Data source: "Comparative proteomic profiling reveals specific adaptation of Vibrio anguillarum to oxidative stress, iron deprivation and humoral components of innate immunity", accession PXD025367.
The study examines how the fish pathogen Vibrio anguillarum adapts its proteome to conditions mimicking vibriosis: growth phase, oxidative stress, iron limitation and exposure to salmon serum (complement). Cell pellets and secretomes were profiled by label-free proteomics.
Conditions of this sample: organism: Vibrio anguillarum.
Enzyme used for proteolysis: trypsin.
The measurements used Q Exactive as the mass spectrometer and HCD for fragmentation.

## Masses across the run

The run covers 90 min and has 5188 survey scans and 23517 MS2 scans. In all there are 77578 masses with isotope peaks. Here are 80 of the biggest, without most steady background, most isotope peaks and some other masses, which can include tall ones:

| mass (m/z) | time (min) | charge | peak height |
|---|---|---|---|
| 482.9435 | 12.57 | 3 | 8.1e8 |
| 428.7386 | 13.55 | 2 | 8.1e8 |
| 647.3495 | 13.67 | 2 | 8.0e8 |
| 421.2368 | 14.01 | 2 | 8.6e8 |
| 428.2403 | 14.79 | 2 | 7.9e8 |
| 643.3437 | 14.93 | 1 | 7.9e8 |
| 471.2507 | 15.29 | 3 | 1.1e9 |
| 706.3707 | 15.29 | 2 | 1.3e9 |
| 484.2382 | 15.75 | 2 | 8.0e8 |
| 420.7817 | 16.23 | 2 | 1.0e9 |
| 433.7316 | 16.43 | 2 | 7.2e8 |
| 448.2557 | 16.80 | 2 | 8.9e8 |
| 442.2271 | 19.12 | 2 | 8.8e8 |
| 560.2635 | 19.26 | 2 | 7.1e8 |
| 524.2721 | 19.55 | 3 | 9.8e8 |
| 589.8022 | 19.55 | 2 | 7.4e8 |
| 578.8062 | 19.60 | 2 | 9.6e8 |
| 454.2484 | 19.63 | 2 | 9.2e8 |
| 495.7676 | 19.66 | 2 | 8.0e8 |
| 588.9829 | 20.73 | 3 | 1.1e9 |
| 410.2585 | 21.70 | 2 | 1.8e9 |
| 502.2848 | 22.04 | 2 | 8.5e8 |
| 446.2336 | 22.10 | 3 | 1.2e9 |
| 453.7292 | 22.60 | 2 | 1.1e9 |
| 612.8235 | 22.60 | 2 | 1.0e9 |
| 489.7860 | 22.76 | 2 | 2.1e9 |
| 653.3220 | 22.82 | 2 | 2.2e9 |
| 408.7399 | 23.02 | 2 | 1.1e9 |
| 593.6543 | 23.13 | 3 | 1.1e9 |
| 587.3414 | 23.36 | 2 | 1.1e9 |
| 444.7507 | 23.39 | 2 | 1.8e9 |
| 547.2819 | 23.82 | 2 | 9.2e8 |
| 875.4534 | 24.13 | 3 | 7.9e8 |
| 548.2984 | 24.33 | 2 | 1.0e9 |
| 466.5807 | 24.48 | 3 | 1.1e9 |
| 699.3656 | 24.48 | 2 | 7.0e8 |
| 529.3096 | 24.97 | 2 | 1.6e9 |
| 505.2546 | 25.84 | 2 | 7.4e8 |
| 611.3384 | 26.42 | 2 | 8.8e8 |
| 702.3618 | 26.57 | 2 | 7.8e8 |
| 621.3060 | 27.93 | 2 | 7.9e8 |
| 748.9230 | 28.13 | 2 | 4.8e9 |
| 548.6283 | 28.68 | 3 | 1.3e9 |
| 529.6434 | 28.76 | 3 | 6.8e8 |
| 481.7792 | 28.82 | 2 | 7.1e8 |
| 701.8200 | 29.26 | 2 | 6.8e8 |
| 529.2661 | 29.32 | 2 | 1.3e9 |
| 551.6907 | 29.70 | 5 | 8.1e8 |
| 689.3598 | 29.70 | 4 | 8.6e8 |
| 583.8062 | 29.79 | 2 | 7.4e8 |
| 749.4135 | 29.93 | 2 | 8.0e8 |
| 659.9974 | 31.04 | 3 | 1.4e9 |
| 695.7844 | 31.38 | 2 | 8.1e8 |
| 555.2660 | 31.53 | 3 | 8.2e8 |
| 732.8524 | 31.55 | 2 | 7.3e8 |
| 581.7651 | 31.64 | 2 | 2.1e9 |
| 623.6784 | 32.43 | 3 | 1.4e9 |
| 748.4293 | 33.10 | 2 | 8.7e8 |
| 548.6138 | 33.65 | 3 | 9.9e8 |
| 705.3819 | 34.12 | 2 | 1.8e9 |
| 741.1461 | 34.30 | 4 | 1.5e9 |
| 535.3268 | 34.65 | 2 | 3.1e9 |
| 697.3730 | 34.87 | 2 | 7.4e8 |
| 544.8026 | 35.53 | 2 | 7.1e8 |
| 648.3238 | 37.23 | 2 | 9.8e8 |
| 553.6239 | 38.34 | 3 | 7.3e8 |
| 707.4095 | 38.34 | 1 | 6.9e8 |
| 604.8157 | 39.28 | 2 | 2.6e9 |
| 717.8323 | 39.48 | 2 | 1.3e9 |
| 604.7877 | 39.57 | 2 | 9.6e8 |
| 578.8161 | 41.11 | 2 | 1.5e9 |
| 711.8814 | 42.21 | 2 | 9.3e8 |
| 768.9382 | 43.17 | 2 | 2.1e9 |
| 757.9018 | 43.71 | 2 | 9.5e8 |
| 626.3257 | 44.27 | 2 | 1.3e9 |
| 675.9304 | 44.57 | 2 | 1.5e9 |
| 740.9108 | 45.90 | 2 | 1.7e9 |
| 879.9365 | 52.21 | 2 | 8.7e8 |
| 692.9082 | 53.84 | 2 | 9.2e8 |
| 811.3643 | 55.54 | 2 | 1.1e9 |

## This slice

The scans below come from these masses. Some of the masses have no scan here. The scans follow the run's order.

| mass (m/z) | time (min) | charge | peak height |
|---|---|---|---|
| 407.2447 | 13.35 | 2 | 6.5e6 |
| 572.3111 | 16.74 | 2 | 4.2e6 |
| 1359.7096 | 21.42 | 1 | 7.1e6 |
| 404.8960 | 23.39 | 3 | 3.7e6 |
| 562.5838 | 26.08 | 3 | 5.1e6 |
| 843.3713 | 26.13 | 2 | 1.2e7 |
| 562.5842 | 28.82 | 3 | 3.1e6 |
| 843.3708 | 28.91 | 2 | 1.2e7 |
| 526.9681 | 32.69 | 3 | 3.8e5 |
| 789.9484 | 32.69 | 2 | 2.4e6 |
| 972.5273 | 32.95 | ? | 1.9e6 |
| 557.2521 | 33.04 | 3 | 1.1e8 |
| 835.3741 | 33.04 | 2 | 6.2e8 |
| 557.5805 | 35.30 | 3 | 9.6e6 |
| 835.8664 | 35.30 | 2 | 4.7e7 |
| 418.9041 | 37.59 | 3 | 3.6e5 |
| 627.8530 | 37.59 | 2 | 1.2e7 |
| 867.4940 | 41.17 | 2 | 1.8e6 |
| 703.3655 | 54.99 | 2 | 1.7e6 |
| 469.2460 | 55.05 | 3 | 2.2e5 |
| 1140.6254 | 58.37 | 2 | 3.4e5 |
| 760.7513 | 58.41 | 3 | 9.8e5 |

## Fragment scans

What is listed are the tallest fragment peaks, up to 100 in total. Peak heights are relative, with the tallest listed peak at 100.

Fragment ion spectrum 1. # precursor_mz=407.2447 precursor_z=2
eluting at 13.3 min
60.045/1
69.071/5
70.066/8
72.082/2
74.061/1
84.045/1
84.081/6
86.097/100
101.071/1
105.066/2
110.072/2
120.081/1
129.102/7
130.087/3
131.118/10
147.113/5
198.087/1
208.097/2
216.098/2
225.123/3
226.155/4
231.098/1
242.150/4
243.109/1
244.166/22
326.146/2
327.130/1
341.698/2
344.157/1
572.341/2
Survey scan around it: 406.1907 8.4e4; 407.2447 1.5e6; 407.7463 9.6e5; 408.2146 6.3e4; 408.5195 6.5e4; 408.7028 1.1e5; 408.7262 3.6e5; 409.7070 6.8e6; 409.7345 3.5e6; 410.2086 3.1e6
Rank 1: IQNTLPK
Reliability: 0.95
Peak identities: 147.113 (y1); 244.166 (y2); 572.341 (y5); 242.150 (b2); 129.102 (y1-H2O); 130.087 (y1-NH3); 226.155 (y2-H2O); 341.698 (y6-H2O^2); 225.123 (b2-NH3); 198.087 (internal NT-H2O); 216.098 (internal NT); 243.109 (internal QN); 326.146 (internal QNT-H2O); 344.157 (internal QNT); 70.066 (immonium P); 74.061 (immonium T); 84.045 (immonium Q-NH3); 84.081 (immonium K-NH3); 86.097 (immonium L/I); 101.071 (immonium Q)

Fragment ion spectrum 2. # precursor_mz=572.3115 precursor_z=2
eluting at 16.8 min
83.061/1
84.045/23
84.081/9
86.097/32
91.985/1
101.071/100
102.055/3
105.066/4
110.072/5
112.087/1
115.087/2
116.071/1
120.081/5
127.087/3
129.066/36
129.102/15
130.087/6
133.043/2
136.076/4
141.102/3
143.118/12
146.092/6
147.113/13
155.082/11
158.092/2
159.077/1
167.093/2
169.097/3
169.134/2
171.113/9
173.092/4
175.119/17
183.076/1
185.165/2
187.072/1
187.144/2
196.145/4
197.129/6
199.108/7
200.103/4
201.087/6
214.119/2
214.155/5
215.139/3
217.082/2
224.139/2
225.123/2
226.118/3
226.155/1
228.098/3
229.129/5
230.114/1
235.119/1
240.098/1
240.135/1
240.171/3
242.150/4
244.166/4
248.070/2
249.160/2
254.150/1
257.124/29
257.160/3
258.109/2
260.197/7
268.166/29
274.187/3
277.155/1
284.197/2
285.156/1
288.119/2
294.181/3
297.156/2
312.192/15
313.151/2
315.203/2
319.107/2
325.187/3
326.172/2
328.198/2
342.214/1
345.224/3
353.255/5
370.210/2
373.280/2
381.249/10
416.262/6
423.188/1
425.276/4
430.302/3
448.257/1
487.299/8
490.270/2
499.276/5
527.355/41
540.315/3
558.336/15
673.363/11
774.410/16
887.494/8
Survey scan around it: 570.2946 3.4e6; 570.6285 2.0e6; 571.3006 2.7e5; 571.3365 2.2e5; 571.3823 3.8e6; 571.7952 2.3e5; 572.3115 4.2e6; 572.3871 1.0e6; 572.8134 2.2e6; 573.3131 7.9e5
Rank 1: GAQLTDAAAAVR
Reliability: 0.99
Peak identities: 175.119 (y1); 274.187 (y2); 345.224 (y3); 416.262 (y4); 487.299 (y5); 558.336 (y6); 673.363 (y7); 774.410 (y8); 887.494 (y9); 129.066 (b2); 257.124 (b3); 370.210 (b4); 158.092 (y1-NH3); 257.160 (y2-NH3); 328.198 (y3-NH3); 499.276 (y10-H2O^2); 240.098 (b3-NH3); 101.071 (a2); 229.129 (a3); 342.214 (a4); 143.118 (internal AV-CO); 159.077 (internal DA-CO); 171.113 (internal AV); 187.072 (internal DA); 187.144 (internal LT-CO); 197.129 (internal LT-H2O); 200.103 (internal AQ); 214.119 (internal AAA); 214.155 (internal QL-CO); 215.139 (internal LT); 217.082 (internal TD); 242.150 (internal QL); 258.109 (internal DAA); 285.156 (internal AAAA); 288.119 (internal TDA); 84.045 (immonium Q-NH3); 86.097 (immonium L/I); 112.087 (immonium R-NH3)

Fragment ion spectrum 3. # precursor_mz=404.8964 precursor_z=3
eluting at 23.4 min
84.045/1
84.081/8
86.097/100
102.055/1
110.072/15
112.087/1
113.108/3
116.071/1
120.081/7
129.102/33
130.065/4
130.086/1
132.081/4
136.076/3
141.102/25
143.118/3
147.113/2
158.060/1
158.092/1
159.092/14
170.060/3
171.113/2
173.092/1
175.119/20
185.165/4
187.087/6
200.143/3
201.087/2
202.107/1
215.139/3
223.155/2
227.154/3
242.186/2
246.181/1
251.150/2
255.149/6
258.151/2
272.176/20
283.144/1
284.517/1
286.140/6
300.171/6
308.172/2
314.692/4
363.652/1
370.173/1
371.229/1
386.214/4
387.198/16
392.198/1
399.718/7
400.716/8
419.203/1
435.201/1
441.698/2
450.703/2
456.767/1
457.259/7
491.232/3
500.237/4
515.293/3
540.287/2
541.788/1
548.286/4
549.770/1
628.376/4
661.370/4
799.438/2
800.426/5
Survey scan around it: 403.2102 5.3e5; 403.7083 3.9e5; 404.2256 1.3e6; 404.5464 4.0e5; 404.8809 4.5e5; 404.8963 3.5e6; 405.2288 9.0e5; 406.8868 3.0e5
Rank 1: IWIGDLKPN(deam)R
Reliability: 0.95
Peak identities: 175.119 (y1); 387.198 (y3); 515.293 (y4); 258.151 (y4^2); 628.376 (y5); 314.692 (y5^2); 800.426 (y7); 400.716 (y7^2); 457.259 (y8^2); 300.171 (b2); 158.092 (y1-NH3); 370.173 (y3-NH3); 541.788 (y9-NH3^2); 272.176 (a2); 143.118 (internal IG-CO); 171.113 (internal IG); 242.186 (internal LK); 286.140 (internal IGD); 84.081 (immonium K-NH3); 86.097 (immonium L/I); 112.087 (immonium R-NH3); 159.092 (immonium W)

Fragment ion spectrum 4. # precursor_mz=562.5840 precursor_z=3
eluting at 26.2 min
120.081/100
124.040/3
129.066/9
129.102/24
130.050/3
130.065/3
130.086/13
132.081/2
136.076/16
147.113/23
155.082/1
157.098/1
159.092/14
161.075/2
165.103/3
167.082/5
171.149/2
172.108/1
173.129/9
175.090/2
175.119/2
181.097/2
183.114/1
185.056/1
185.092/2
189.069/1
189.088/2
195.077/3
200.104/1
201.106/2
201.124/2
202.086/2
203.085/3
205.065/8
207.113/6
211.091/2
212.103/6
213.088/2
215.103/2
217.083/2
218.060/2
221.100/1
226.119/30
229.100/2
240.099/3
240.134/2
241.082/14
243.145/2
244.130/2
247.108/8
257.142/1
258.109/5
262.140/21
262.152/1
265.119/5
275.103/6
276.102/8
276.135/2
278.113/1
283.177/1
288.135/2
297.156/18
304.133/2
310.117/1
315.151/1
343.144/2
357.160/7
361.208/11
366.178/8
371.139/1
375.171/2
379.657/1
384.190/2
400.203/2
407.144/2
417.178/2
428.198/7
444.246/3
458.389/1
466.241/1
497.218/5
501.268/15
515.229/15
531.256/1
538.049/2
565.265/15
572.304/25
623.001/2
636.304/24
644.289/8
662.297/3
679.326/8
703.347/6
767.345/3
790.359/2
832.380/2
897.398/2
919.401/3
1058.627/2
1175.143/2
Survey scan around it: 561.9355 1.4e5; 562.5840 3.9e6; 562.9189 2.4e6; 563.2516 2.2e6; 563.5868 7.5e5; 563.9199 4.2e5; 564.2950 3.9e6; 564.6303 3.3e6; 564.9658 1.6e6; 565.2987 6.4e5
Rank 1: MPQASFQEMAGM(ox)VDK
Reliability: 0.99
Peak identities: 147.113 (y1); 262.140 (y2); 361.208 (y3); 565.265 (y5); 636.304 (y6); 767.345 (y7); 229.100 (b2); 357.160 (b3); 428.198 (b4); 515.229 (b5); 662.297 (b6); 790.359 (b7); 919.401 (b8); 129.102 (y1-H2O); 130.086 (y1-NH3); 244.130 (y2-H2O); 444.246 (y4-CH4SO); 501.268 (y5-CH4SO); 572.304 (y6-CH4SO); 703.347 (y7-CH4SO); 375.171 (y7-H2O^2); 211.091 (b2-H2O); 497.218 (b5-H2O); 644.289 (b6-H2O); 201.106 (a2); 400.203 (a4); 129.066 (internal AG); 172.108 (internal QA-CO); 175.090 (internal MA-CO); 200.104 (internal QA); 203.085 (internal MA); 205.065 (internal GM(ox)); 215.103 (internal VD); 226.119 (internal PQ); 240.099 (internal QE-H2O); 258.109 (internal QE); 276.102 (internal AGM(ox)); 276.135 (internal FQ); 297.156 (internal PQA); 304.133 (internal GM(ox)V); 384.190 (internal PQAS); 407.144 (internal MAGM(ox)); 531.256 (internal PQASF); 120.081 (immonium F)

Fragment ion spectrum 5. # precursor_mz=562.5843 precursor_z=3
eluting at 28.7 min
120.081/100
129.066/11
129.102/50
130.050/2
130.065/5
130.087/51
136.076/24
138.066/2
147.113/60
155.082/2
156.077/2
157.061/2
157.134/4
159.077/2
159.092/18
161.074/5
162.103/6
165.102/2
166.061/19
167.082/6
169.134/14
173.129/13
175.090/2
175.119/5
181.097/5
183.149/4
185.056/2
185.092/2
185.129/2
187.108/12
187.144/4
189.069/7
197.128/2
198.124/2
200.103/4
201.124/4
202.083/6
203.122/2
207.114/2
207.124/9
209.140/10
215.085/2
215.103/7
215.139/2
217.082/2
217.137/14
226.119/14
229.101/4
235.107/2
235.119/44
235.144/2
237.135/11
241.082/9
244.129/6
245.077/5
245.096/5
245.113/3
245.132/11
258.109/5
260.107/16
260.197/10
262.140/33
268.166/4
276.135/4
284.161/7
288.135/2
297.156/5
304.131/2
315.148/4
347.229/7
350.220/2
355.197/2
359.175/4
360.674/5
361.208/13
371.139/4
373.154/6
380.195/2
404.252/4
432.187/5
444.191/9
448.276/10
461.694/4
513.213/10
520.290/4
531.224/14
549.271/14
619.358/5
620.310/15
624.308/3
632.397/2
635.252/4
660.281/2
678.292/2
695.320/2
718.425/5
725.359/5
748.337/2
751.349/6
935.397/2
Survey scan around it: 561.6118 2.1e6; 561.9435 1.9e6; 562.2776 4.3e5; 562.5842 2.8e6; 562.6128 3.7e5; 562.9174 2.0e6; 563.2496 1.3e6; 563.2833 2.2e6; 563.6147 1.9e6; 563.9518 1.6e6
Same precursor as scan 4, but 3 min later. A modification may sit on another residue here, which would move the fragments between the two sites. The peaks in common include scan 4's y1, y2 and y3.
Rank 1: M(ox)PQASFQEMAGMVDK
Reliability: 0.99
Peak identities: 147.113 (y1); 262.140 (y2); 361.208 (y3); 549.271 (y5); 620.310 (y6); 751.349 (y7); 245.096 (b2); 373.154 (b3); 444.191 (b4); 531.224 (b5); 678.292 (b6); 935.397 (b8); 129.102 (y1-H2O); 130.087 (y1-NH3); 244.129 (y2-H2O); 245.113 (y2-NH3); 432.187 (y8-NH3^2); 181.097 (b2-CH4SO); 380.195 (b4-CH4SO); 513.213 (b5-H2O); 660.281 (b6-H2O); 260.107 (internal MAG); 288.135 (internal GMV); 297.156 (internal PQA); 359.175 (internal AGMV); 120.081 (immonium F)

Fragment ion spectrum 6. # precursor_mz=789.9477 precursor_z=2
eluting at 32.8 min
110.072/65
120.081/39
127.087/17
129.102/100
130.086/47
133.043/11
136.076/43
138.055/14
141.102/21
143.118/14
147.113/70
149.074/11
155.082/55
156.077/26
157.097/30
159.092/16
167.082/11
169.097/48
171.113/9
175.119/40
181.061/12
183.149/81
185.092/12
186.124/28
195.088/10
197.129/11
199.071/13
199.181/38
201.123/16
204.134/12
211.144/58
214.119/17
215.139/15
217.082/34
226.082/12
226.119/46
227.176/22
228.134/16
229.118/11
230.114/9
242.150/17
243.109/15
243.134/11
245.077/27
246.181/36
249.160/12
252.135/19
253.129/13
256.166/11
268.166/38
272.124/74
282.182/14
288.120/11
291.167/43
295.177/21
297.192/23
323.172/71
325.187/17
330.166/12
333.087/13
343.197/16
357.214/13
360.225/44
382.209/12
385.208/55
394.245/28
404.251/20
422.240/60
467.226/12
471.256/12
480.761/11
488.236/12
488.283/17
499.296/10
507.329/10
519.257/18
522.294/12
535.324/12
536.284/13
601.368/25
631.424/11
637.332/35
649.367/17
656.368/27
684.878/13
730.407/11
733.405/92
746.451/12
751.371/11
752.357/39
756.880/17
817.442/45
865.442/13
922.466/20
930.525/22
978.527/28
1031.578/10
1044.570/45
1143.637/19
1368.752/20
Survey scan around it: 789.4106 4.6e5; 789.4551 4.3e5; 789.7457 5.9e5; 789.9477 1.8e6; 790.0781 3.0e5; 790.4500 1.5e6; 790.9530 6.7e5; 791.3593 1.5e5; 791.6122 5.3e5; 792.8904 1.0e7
Rank 1: LPGPAVNLSELQNVK
Reliability: 0.99
Peak identities: 147.113 (y1); 246.181 (y2); 360.225 (y3); 488.283 (y4); 601.368 (y5); 730.407 (y6); 817.442 (y7); 930.525 (y8); 1044.570 (y9); 1143.637 (y10); 656.368 (y12^2); 1368.752 (y13); 684.878 (y13^2); 733.405 (y14^2); 211.144 (b2); 268.166 (b3); 535.324 (b6); 649.367 (b7); 978.527 (b10); 129.102 (y1-H2O); 130.086 (y1-NH3); 343.197 (y3-NH3); 471.256 (y4-NH3); 183.149 (a2); 507.329 (a6); 226.119 (internal GPA); 252.135 (internal PGP); 323.172 (internal PGPA); 325.187 (internal GPAV); 330.166 (internal LSE); 382.209 (internal PAVN); 422.240 (internal PGPAV); 536.284 (internal PGPAVN)

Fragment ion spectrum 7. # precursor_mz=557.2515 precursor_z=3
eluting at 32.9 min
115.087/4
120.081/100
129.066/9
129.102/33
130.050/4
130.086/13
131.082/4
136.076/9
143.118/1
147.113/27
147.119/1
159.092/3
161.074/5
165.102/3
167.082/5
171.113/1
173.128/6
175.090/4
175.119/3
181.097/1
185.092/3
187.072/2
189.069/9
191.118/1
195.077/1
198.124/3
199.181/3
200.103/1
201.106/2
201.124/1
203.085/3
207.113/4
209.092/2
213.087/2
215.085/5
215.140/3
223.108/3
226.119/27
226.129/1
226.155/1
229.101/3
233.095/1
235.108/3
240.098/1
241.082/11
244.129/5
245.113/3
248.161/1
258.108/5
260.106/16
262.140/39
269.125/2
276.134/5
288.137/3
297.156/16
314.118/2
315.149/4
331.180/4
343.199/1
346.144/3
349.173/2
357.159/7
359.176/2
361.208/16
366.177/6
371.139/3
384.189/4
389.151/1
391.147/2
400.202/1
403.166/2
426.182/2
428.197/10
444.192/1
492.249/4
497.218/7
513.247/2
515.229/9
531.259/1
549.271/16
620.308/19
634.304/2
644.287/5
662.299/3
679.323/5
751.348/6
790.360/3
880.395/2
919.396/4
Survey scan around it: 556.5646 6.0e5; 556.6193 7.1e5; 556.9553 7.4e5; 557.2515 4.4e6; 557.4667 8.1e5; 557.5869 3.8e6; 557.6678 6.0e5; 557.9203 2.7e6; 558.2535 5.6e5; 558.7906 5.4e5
Against scan 4, this peptide measures about 16.00 Da lighter. The peaks in common include that scan's b4, b5, b6, b7, b8, y1, y2 and y3. Moved by the same mass: scan 4's y5 to 549.271, y6 to 620.308, y7 to 751.348.
Rank 1: MPQASFQEMAGMVDK
Reliability: 0.99
Peak identities: 147.113 (y1); 262.140 (y2); 361.208 (y3); 492.249 (y4); 549.271 (y5); 620.308 (y6); 751.348 (y7); 880.395 (y8); 229.101 (b2); 357.159 (b3); 428.197 (b4); 515.229 (b5); 662.299 (b6); 790.360 (b7); 919.396 (b8); 129.102 (y1-H2O); 130.086 (y1-NH3); 244.129 (y2-H2O); 245.113 (y2-NH3); 343.199 (y3-H2O); 531.259 (y5-H2O); 497.218 (b5-H2O); 644.287 (b6-H2O); 201.106 (a2); 400.202 (a4); 634.304 (a6); 129.066 (internal AG); 161.074 (internal GM-CO); 175.090 (internal MA-CO); 189.069 (internal GM); 198.124 (internal PQ-CO); 200.103 (internal QA); 203.085 (internal MA); 207.113 (internal SF-CO); 226.119 (internal PQ); 235.108 (internal SF); 240.098 (internal QE-H2O); 258.108 (internal QE); 260.106 (internal MAG); 276.134 (internal FQ); 288.137 (internal GMV); 297.156 (internal PQA); 346.144 (internal MVD); 359.176 (internal AGMV); 371.139 (internal QEM-H2O); 384.189 (internal PQAS); 389.151 (internal QEM); 391.147 (internal MAGM); 403.166 (internal GMVD); 120.081 (immonium F)

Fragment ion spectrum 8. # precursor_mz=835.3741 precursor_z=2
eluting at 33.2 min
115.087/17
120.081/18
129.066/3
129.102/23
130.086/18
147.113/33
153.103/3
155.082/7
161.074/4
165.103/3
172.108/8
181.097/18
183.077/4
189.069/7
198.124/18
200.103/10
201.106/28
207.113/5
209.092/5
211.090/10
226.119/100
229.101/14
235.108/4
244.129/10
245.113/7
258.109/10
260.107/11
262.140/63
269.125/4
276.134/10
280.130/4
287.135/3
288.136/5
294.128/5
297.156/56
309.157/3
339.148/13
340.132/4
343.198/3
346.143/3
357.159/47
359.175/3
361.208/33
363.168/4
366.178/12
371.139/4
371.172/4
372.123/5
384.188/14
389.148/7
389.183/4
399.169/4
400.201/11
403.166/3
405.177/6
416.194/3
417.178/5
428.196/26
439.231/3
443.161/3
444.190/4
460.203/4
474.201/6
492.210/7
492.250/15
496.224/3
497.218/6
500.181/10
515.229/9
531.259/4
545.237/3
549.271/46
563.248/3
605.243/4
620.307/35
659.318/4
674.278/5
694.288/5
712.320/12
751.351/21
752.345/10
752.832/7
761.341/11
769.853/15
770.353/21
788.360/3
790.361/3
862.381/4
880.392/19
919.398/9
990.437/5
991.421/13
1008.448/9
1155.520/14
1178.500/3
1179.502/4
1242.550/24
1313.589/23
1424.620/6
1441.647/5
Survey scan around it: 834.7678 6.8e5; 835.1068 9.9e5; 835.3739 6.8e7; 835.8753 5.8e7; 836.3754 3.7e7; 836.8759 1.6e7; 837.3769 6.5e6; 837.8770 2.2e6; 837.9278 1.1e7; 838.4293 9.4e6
The same neutral mass as scan 7, in a different charge state and at about the same time. Shared peaks include that scan's y1, y2, y3, y4, y5, y6, y7 and y8.
Rank 1: MPQASFQEMAGMVDK
Reliability: 0.99
Peak identities: 147.113 (y1); 262.140 (y2); 361.208 (y3); 492.250 (y4); 549.271 (y5); 620.307 (y6); 751.351 (y7); 880.392 (y8); 1008.448 (y9); 1155.520 (y10); 1242.550 (y11); 1313.589 (y12); 1441.647 (y13); 769.853 (y14^2); 229.101 (b2); 357.159 (b3); 428.196 (b4); 515.229 (b5); 790.361 (b7); 919.398 (b8); 1178.500 (b11); 129.102 (y1-H2O); 130.086 (y1-NH3); 244.129 (y2-H2O); 245.113 (y2-NH3); 343.198 (y3-H2O); 531.259 (y5-H2O); 862.381 (y8-H2O); 990.437 (y9-H2O); 991.421 (y9-NH3); 1424.620 (y13-NH3); 712.320 (y13-H2O^2); 761.341 (y14-NH3^2); 211.090 (b2-H2O); 339.148 (b3-H2O); 340.132 (b3-NH3); 497.218 (b5-H2O); 201.106 (a2); 400.201 (a4); 129.066 (internal AG); 161.074 (internal GM-CO); 172.108 (internal QA-CO); 189.069 (internal GM); 198.124 (internal PQ-CO); 200.103 (internal QA); 207.113 (internal SF-CO); 226.119 (internal PQ); 235.108 (internal SF); 258.109 (internal QE); 260.107 (internal MAG); 269.125 (internal QAS-H2O); 276.134 (internal FQ); 287.135 (internal QAS); 288.136 (internal GMV); 297.156 (internal PQA); 346.143 (internal MVD); 359.175 (internal AGMV); 363.168 (internal SFQ); 371.139 (internal QEM-H2O); 384.188 (internal PQAS); 389.148 (internal QEM); 403.166 (internal GMVD); 405.177 (internal FQE); 492.210 (internal SFQE); 659.318 (internal PQASFQ); 120.081 (immonium F); 770.353 (y14^2 iso1); 1179.502 (b11 iso1)

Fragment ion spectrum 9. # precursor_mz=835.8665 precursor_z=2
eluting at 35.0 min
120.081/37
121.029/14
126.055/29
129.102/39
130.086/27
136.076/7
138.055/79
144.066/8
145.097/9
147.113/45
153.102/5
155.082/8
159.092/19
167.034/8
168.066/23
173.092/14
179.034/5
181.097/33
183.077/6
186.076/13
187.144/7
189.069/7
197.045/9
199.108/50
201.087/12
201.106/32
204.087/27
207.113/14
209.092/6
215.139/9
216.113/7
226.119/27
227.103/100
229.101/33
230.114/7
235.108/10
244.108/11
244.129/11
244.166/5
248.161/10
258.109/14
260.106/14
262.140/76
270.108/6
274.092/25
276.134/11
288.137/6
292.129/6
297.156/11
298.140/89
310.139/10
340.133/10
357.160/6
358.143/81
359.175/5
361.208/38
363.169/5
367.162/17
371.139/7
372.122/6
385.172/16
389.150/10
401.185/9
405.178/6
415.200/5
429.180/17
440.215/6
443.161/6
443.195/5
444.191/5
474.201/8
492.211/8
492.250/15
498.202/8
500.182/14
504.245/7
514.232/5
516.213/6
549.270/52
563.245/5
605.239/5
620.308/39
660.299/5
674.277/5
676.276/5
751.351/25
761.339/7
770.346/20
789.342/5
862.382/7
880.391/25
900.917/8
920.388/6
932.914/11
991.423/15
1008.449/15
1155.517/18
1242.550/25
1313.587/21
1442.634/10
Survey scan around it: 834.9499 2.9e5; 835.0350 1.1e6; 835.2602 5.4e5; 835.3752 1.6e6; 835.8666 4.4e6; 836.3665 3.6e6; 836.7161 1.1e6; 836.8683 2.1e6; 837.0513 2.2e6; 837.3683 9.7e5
Relative to scan 8, this peptide measures about 0.98 Da heavier. Shared peaks include scan 8's y5, y6, y7, y8, y9, y10, y11 and y12. Shifted by that mass: that scan's b3 to 358.143, b4 to 429.180, b5 to 516.213, b8 to 920.388, y13 to 1442.634.
Rank 1: MPQ(deam)ASFQEMAGMVDK
Reliability: 0.99
Peak identities: 147.113 (y1); 262.140 (y2); 361.208 (y3); 492.250 (y4); 549.270 (y5); 620.308 (y6); 751.351 (y7); 880.391 (y8); 1008.449 (y9); 1155.517 (y10); 1242.550 (y11); 1313.587 (y12); 1442.634 (y13); 770.346 (y14^2); 229.101 (b2); 358.143 (b3); 429.180 (b4); 516.213 (b5); 920.388 (b8); 129.102 (y1-H2O); 130.086 (y1-NH3); 244.129 (y2-H2O); 862.382 (y8-H2O); 991.423 (y9-NH3); 761.339 (y14-H2O^2); 340.133 (b3-H2O); 498.202 (b5-H2O); 201.106 (a2); 401.185 (a4); 173.092 (internal Q(deam)A-CO); 189.069 (internal GM); 199.108 (internal PQ(deam)-CO); 201.087 (internal Q(deam)A); 207.113 (internal SF-CO); 227.103 (internal PQ(deam)); 230.114 (internal QE-CO); 235.108 (internal SF); 258.109 (internal QE); 260.106 (internal MAG); 276.134 (internal FQ); 288.137 (internal GMV); 298.140 (internal PQ(deam)A); 359.175 (internal AGMV); 363.169 (internal SFQ); 371.139 (internal QEM-H2O); 385.172 (internal PQ(deam)AS); 389.150 (internal QEM); 405.178 (internal FQE); 492.211 (internal SFQE); 660.299 (internal PQ(deam)ASFQ); 120.081 (immonium F)

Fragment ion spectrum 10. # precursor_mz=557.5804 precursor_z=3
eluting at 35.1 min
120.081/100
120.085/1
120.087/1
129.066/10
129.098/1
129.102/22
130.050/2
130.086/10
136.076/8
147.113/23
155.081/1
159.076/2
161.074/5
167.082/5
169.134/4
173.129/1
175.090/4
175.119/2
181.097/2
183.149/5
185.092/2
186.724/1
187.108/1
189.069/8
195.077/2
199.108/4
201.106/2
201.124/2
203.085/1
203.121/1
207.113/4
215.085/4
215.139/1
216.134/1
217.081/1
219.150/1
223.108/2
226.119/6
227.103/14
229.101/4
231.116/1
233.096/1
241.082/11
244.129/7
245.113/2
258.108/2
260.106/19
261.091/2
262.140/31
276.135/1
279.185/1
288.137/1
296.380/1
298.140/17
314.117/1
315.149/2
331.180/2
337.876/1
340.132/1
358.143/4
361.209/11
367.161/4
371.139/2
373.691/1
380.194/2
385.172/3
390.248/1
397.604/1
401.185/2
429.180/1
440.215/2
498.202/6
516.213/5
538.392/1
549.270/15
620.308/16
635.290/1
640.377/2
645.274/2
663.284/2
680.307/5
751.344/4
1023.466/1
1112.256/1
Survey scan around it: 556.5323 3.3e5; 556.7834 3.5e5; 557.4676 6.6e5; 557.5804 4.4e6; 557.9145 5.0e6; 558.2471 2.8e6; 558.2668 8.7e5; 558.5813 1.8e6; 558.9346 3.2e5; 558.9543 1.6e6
The same neutral mass as scan 9, at another charge and at about the same time. Recurring here: that scan's b4, b5, y1, y2, y3, y5, y6 and y7.
Rank 1: MPQ(deam)ASFQEMAGMVDK
Reliability: 0.99
Peak identities: 147.113 (y1); 262.140 (y2); 361.209 (y3); 549.270 (y5); 620.308 (y6); 751.344 (y7); 229.101 (b2); 358.143 (b3); 429.180 (b4); 516.213 (b5); 663.284 (b6); 129.102 (y1-H2O); 130.086 (y1-NH3); 244.129 (y2-H2O); 245.113 (y2-NH3); 340.132 (b3-H2O); 498.202 (b5-H2O); 645.274 (b6-H2O); 201.106 (a2); 401.185 (a4); 635.290 (a6); 129.066 (internal AG); 159.076 (internal AS); 161.074 (internal GM-CO); 175.090 (internal MA-CO); 189.069 (internal GM); 199.108 (internal PQ(deam)-CO); 203.085 (internal MA); 203.121 (internal MV-CO); 227.103 (internal PQ(deam)); 231.116 (internal MV); 233.096 (internal EM-CO); 258.108 (internal QE); 260.106 (internal MAG); 261.091 (internal EM); 276.135 (internal FQ); 288.137 (internal GMV); 298.140 (internal PQ(deam)A); 385.172 (internal PQ(deam)AS); 120.081 (immonium F)

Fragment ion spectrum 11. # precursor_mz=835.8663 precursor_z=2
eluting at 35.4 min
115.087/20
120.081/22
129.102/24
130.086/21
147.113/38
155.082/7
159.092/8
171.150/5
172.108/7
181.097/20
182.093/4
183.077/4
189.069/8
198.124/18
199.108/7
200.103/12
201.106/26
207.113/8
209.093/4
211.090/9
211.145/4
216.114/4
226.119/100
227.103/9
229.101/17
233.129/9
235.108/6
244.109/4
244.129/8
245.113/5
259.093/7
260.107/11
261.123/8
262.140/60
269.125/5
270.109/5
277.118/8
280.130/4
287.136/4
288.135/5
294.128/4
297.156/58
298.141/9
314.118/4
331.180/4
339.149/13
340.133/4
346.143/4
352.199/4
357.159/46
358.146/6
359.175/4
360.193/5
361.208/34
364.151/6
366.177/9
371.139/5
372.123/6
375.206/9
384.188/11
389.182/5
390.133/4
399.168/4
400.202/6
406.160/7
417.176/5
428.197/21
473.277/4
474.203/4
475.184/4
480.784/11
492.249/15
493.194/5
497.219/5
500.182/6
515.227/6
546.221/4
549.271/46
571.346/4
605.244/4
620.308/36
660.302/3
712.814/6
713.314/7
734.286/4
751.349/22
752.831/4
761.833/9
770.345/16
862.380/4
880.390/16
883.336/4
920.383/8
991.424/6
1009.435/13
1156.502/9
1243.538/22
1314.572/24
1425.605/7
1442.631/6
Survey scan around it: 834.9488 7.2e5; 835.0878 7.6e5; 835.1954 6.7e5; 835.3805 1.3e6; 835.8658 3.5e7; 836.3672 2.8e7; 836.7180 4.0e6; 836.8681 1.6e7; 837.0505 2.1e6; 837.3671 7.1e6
The same precursor as scan 9 and at about the same time. A modification may sit on another residue here, which would move the fragments between the two sites. Shared peaks include scan 9's y3, y4, y5, y6, y7, y8, y13 and y14^2.
Rank 1: MPQASFQ(deam)EMAGMVDK
Reliability: 0.99
Peak identities: 147.113 (y1); 262.140 (y2); 361.208 (y3); 492.249 (y4); 549.271 (y5); 620.308 (y6); 751.349 (y7); 880.390 (y8); 1009.435 (y9); 1156.502 (y10); 1243.538 (y11); 1314.572 (y12); 1442.631 (y13); 770.345 (y14^2); 229.101 (b2); 357.159 (b3); 428.197 (b4); 515.227 (b5); 920.383 (b8); 129.102 (y1-H2O); 130.086 (y1-NH3); 244.129 (y2-H2O); 245.113 (y2-NH3); 862.380 (y8-H2O); 991.424 (y9-H2O); 1425.605 (y13-NH3); 712.814 (y13-H2O^2); 761.833 (y14-NH3^2); 211.090 (b2-H2O); 339.149 (b3-H2O); 340.133 (b3-NH3); 497.219 (b5-H2O); 201.106 (a2); 400.202 (a4); 172.108 (internal QA-CO); 189.069 (internal GM); 198.124 (internal PQ-CO); 200.103 (internal QA); 207.113 (internal SF-CO); 226.119 (internal PQ); 235.108 (internal SF); 259.093 (internal Q(deam)E); 260.107 (internal MAG); 269.125 (internal QAS-H2O); 277.118 (internal FQ(deam)); 287.136 (internal QAS); 288.135 (internal GMV); 297.156 (internal PQA); 346.143 (internal MVD); 359.175 (internal AGMV); 364.151 (internal SFQ(deam)); 372.123 (internal Q(deam)EM-H2O); 384.188 (internal PQAS); 390.133 (internal Q(deam)EM); 406.160 (internal FQ(deam)E); 493.194 (internal SFQ(deam)E); 660.302 (internal PQASFQ(deam)); 120.081 (immonium F); 713.314 (y13-H2O^2 iso1)

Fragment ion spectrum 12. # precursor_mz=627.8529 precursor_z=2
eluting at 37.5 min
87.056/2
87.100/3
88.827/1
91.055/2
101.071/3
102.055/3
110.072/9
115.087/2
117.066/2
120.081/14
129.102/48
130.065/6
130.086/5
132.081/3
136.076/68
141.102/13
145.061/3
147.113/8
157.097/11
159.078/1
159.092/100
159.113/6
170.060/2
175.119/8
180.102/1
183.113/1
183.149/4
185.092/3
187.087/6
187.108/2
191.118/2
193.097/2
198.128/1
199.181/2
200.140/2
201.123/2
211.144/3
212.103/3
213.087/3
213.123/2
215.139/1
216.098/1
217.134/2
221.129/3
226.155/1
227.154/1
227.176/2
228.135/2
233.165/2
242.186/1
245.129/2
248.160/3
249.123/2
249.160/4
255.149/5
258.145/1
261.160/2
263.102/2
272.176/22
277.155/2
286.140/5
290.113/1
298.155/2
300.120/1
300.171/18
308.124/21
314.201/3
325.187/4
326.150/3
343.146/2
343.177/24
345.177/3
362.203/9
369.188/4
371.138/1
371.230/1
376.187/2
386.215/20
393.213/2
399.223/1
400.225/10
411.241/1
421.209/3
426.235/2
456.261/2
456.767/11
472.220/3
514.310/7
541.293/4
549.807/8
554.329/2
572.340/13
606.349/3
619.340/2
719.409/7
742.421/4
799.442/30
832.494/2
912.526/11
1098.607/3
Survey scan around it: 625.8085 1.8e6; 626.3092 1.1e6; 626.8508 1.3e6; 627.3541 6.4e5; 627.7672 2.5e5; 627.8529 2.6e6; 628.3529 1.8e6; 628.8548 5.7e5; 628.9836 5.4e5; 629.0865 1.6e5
Rank 1: (carb)-IWIGDLKPNR
Reliability: 0.85
Close rivals: something else (prob. 0.15)
Peak identities: 175.119 (y1); 386.215 (y3); 514.310 (y4); 314.201 (y5^2); 742.421 (y6); 799.442 (y7); 400.225 (y7^2); 912.526 (y8); 456.767 (y8^2); 1098.607 (y9); 549.807 (y9^2); 157.097 (b1); 343.177 (b2); 456.261 (b3); 369.188 (y3-NH3); 541.293 (y9-NH3^2); 129.102 (a1); 619.340 (prec-NH3^2); 212.103 (internal PN); 226.155 (internal KP); 242.186 (internal LK); 272.176 (internal WI-CO); 286.140 (internal IGD); 300.171 (internal WI); 399.223 (internal IGDL); 472.220 (internal WIGD); 87.056 (immonium N); 159.092 (immonium W)

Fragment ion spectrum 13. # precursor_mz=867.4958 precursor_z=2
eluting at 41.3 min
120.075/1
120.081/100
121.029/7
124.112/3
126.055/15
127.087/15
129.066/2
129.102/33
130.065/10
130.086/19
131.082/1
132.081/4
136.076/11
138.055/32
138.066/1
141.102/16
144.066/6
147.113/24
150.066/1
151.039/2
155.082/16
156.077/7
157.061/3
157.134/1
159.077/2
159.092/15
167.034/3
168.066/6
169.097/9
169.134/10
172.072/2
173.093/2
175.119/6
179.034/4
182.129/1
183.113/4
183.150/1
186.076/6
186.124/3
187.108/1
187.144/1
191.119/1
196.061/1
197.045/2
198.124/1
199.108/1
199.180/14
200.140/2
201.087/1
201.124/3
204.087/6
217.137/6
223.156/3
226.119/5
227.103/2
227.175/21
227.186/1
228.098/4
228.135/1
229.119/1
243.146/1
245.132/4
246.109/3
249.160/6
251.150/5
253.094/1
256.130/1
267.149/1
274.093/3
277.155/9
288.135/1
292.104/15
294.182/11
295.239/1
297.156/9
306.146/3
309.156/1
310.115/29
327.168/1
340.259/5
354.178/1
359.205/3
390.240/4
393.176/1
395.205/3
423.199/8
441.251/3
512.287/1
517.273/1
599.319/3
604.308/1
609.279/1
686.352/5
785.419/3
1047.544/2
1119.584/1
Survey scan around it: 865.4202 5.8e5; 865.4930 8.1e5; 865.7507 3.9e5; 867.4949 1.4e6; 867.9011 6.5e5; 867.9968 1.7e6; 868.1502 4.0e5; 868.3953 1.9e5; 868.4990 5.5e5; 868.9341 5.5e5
Rank 1: LLIYLATTLQSGTPSR
Reliability: 0.50
Close rivals: something else (prob. 0.50)
Peak identities: 175.119 (y1); 359.205 (y3); 517.273 (y5); 604.308 (y6); 1047.544 (y10); 227.175 (b2); 340.259 (b3); 199.180 (a2); 136.076 (immonium Y)

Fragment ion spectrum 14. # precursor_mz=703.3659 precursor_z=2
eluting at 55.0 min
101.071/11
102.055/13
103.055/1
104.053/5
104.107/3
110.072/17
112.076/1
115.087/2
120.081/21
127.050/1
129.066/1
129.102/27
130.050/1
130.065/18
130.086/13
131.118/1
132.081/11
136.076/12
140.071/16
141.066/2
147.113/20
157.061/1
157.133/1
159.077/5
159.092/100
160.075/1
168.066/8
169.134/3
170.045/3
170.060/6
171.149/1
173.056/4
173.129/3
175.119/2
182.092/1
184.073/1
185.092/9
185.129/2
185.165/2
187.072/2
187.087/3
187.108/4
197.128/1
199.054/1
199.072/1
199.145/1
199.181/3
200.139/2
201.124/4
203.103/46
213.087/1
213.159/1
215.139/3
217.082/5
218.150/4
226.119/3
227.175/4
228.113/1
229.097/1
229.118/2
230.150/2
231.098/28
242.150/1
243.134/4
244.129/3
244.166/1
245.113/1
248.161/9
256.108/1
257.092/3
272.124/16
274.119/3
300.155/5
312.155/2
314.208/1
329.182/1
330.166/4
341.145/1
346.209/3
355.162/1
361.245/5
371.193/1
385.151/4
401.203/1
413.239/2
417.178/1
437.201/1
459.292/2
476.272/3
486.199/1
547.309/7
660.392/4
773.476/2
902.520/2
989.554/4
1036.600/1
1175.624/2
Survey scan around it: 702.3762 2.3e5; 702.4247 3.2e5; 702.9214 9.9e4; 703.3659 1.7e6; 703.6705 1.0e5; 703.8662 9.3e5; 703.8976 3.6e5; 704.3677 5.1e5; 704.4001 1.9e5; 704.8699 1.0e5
Rank 1: TEWSELLADLTK
Reliability: 0.99
Peak identities: 147.113 (y1); 248.161 (y2); 361.245 (y3); 476.272 (y4); 547.309 (y5); 660.392 (y6); 773.476 (y7); 902.520 (y8); 989.554 (y9); 1175.624 (y10); 231.098 (b2); 417.178 (b3); 129.102 (y1-H2O); 130.086 (y1-NH3); 230.150 (y2-H2O); 213.087 (b2-H2O); 486.199 (b4-H2O); 203.103 (a2); 157.133 (internal LA-CO); 159.077 (internal AD-CO); 185.129 (internal LA); 187.072 (internal AD); 197.128 (internal LT-H2O); 199.072 (internal SE-H2O); 199.181 (internal LL-CO); 201.124 (internal DL-CO); 215.139 (internal LT); 217.082 (internal SE); 227.175 (internal LL); 229.118 (internal DL); 243.134 (internal EL); 256.108 (internal WS-H2O); 274.119 (internal WS); 300.155 (internal LAD); 312.155 (internal SEL-H2O); 330.166 (internal SEL); 401.203 (internal ADLT); 413.239 (internal LLAD); 102.055 (immonium E); 159.092 (immonium W)

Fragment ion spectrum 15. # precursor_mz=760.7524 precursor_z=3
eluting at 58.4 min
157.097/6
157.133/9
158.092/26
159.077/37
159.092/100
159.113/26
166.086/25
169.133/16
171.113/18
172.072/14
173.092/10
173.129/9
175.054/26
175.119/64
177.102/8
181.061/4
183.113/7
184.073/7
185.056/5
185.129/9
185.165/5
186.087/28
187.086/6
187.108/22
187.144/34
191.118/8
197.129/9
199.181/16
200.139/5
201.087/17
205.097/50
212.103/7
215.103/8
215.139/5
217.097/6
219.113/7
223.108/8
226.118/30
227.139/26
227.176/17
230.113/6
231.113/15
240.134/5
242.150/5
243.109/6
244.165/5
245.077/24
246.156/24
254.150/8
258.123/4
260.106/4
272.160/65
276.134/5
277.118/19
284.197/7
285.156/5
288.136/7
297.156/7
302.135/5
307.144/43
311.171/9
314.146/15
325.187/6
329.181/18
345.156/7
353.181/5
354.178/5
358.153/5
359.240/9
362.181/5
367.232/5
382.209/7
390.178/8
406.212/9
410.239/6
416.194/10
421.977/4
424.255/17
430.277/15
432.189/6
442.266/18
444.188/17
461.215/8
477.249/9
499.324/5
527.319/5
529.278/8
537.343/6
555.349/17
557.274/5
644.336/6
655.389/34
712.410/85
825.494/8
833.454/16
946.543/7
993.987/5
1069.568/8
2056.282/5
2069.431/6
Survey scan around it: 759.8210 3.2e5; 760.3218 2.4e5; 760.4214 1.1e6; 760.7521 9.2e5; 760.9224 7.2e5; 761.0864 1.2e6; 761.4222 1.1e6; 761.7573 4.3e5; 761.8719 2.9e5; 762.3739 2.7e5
Rank 1: SAILGLWGNISVDEIGPQALAR
Reliability: 0.98
Peak identities: 175.119 (y1); 246.156 (y2); 359.240 (y3); 430.277 (y4); 655.389 (y6); 712.410 (y7); 825.494 (y8); 1069.568 (y10); 159.077 (b2); 272.160 (b3); 442.266 (b5); 555.349 (b6); 158.092 (y1-NH3); 254.150 (b3-H2O); 367.232 (b4-H2O); 424.255 (b5-H2O); 537.343 (b6-H2O); 244.165 (a3); 284.197 (internal ILG); 285.156 (internal GNI); 297.156 (internal PQA); 302.135 (internal SVD); 354.178 (internal GPQA); 358.153 (internal WGN); 410.239 (internal PQAL); 159.092 (immonium W)

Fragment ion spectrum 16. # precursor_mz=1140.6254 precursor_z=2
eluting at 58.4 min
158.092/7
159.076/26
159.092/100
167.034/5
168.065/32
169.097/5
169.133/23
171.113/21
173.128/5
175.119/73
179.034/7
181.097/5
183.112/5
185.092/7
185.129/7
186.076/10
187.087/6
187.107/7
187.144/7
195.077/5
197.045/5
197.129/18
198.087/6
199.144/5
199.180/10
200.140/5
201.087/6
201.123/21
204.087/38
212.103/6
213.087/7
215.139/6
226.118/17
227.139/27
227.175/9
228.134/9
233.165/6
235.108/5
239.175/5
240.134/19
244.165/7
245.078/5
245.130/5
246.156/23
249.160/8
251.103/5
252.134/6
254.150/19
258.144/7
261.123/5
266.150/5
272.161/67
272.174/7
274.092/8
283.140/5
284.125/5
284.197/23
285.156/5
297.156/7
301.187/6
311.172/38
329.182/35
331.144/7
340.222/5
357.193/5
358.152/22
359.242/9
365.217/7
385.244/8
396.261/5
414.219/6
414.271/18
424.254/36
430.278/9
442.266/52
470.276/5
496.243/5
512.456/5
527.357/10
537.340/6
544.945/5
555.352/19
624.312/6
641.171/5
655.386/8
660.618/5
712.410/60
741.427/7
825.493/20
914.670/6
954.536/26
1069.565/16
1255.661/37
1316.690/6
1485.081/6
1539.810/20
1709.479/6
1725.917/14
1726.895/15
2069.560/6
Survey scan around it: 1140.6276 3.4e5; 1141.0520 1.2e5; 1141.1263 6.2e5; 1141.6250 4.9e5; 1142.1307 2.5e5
The same neutral mass as scan 15, at another charge and at about the same time. Shared peaks include that scan's y1, y2, y3, y4, y6, y7, y8 and y10.
Rank 1: SAILGLWGNISVDEIGPQALAR
Reliability: 0.99
Peak identities: 175.119 (y1); 246.156 (y2); 359.242 (y3); 430.278 (y4); 655.386 (y6); 712.410 (y7); 825.493 (y8); 954.536 (y9); 1069.565 (y10); 1255.661 (y12); 1539.810 (y15); 159.076 (b2); 272.161 (b3); 385.244 (b4); 442.266 (b5); 555.352 (b6); 741.427 (b7); 158.092 (y1-NH3); 254.150 (b3-H2O); 424.254 (b5-H2O); 537.340 (b6-H2O); 244.165 (a3); 414.271 (a5); 527.357 (a6); 169.097 (internal SV-H2O); 171.113 (internal LG); 173.128 (internal IS-CO); 183.112 (internal IS-H2O); 185.129 (internal AI); 187.107 (internal SV); 199.180 (internal IL-CO); 200.140 (internal NI-CO); 201.123 (internal IS); 226.118 (internal PQ); 227.175 (internal IL); 228.134 (internal NI); 245.078 (internal DE); 283.140 (internal GPQ); 284.197 (internal ILG); 285.156 (internal GNI); 297.156 (internal PQA); 357.193 (internal GLW); 358.152 (internal WGN); 470.276 (internal LGLW); 159.092 (immonium W)

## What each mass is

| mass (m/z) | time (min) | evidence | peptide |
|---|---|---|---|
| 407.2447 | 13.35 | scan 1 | IQNTLPK |
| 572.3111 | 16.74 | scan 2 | GAQLTDAAAAVR |
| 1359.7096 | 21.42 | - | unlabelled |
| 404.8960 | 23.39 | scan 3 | IWIGDLKPN(deam)R |
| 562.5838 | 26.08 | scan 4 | MPQASFQEMAGM(ox)VDK |
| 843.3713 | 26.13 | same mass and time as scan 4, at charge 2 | MPQASFQEMAGM(ox)VDK |
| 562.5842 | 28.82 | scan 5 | M(ox)PQASFQEMAGMVDK |
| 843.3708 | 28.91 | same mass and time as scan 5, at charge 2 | M(ox)PQASFQEMAGMVDK |
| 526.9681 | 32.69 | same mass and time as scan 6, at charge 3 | LPGPAVNLSELQNVK |
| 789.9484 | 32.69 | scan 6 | LPGPAVNLSELQNVK |
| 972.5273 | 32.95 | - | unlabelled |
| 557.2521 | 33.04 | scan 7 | MPQASFQEMAGMVDK |
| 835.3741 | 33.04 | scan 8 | MPQASFQEMAGMVDK |
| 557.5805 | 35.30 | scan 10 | MPQ(deam)ASFQEMAGMVDK |
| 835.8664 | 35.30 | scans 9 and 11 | MPQ(deam)ASFQEMAGMVDK |
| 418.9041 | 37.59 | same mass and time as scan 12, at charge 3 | (carb)-IWIGDLKPNR |
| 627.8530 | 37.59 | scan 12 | (carb)-IWIGDLKPNR |
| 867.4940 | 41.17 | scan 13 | LLIYLATTLQSGTPSR (uncertain) |
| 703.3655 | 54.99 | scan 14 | TEWSELLADLTK |
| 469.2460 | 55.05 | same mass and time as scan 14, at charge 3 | TEWSELLADLTK |
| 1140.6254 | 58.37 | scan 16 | SAILGLWGNISVDEIGPQALAR |
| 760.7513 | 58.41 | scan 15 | SAILGLWGNISVDEIGPQALAR |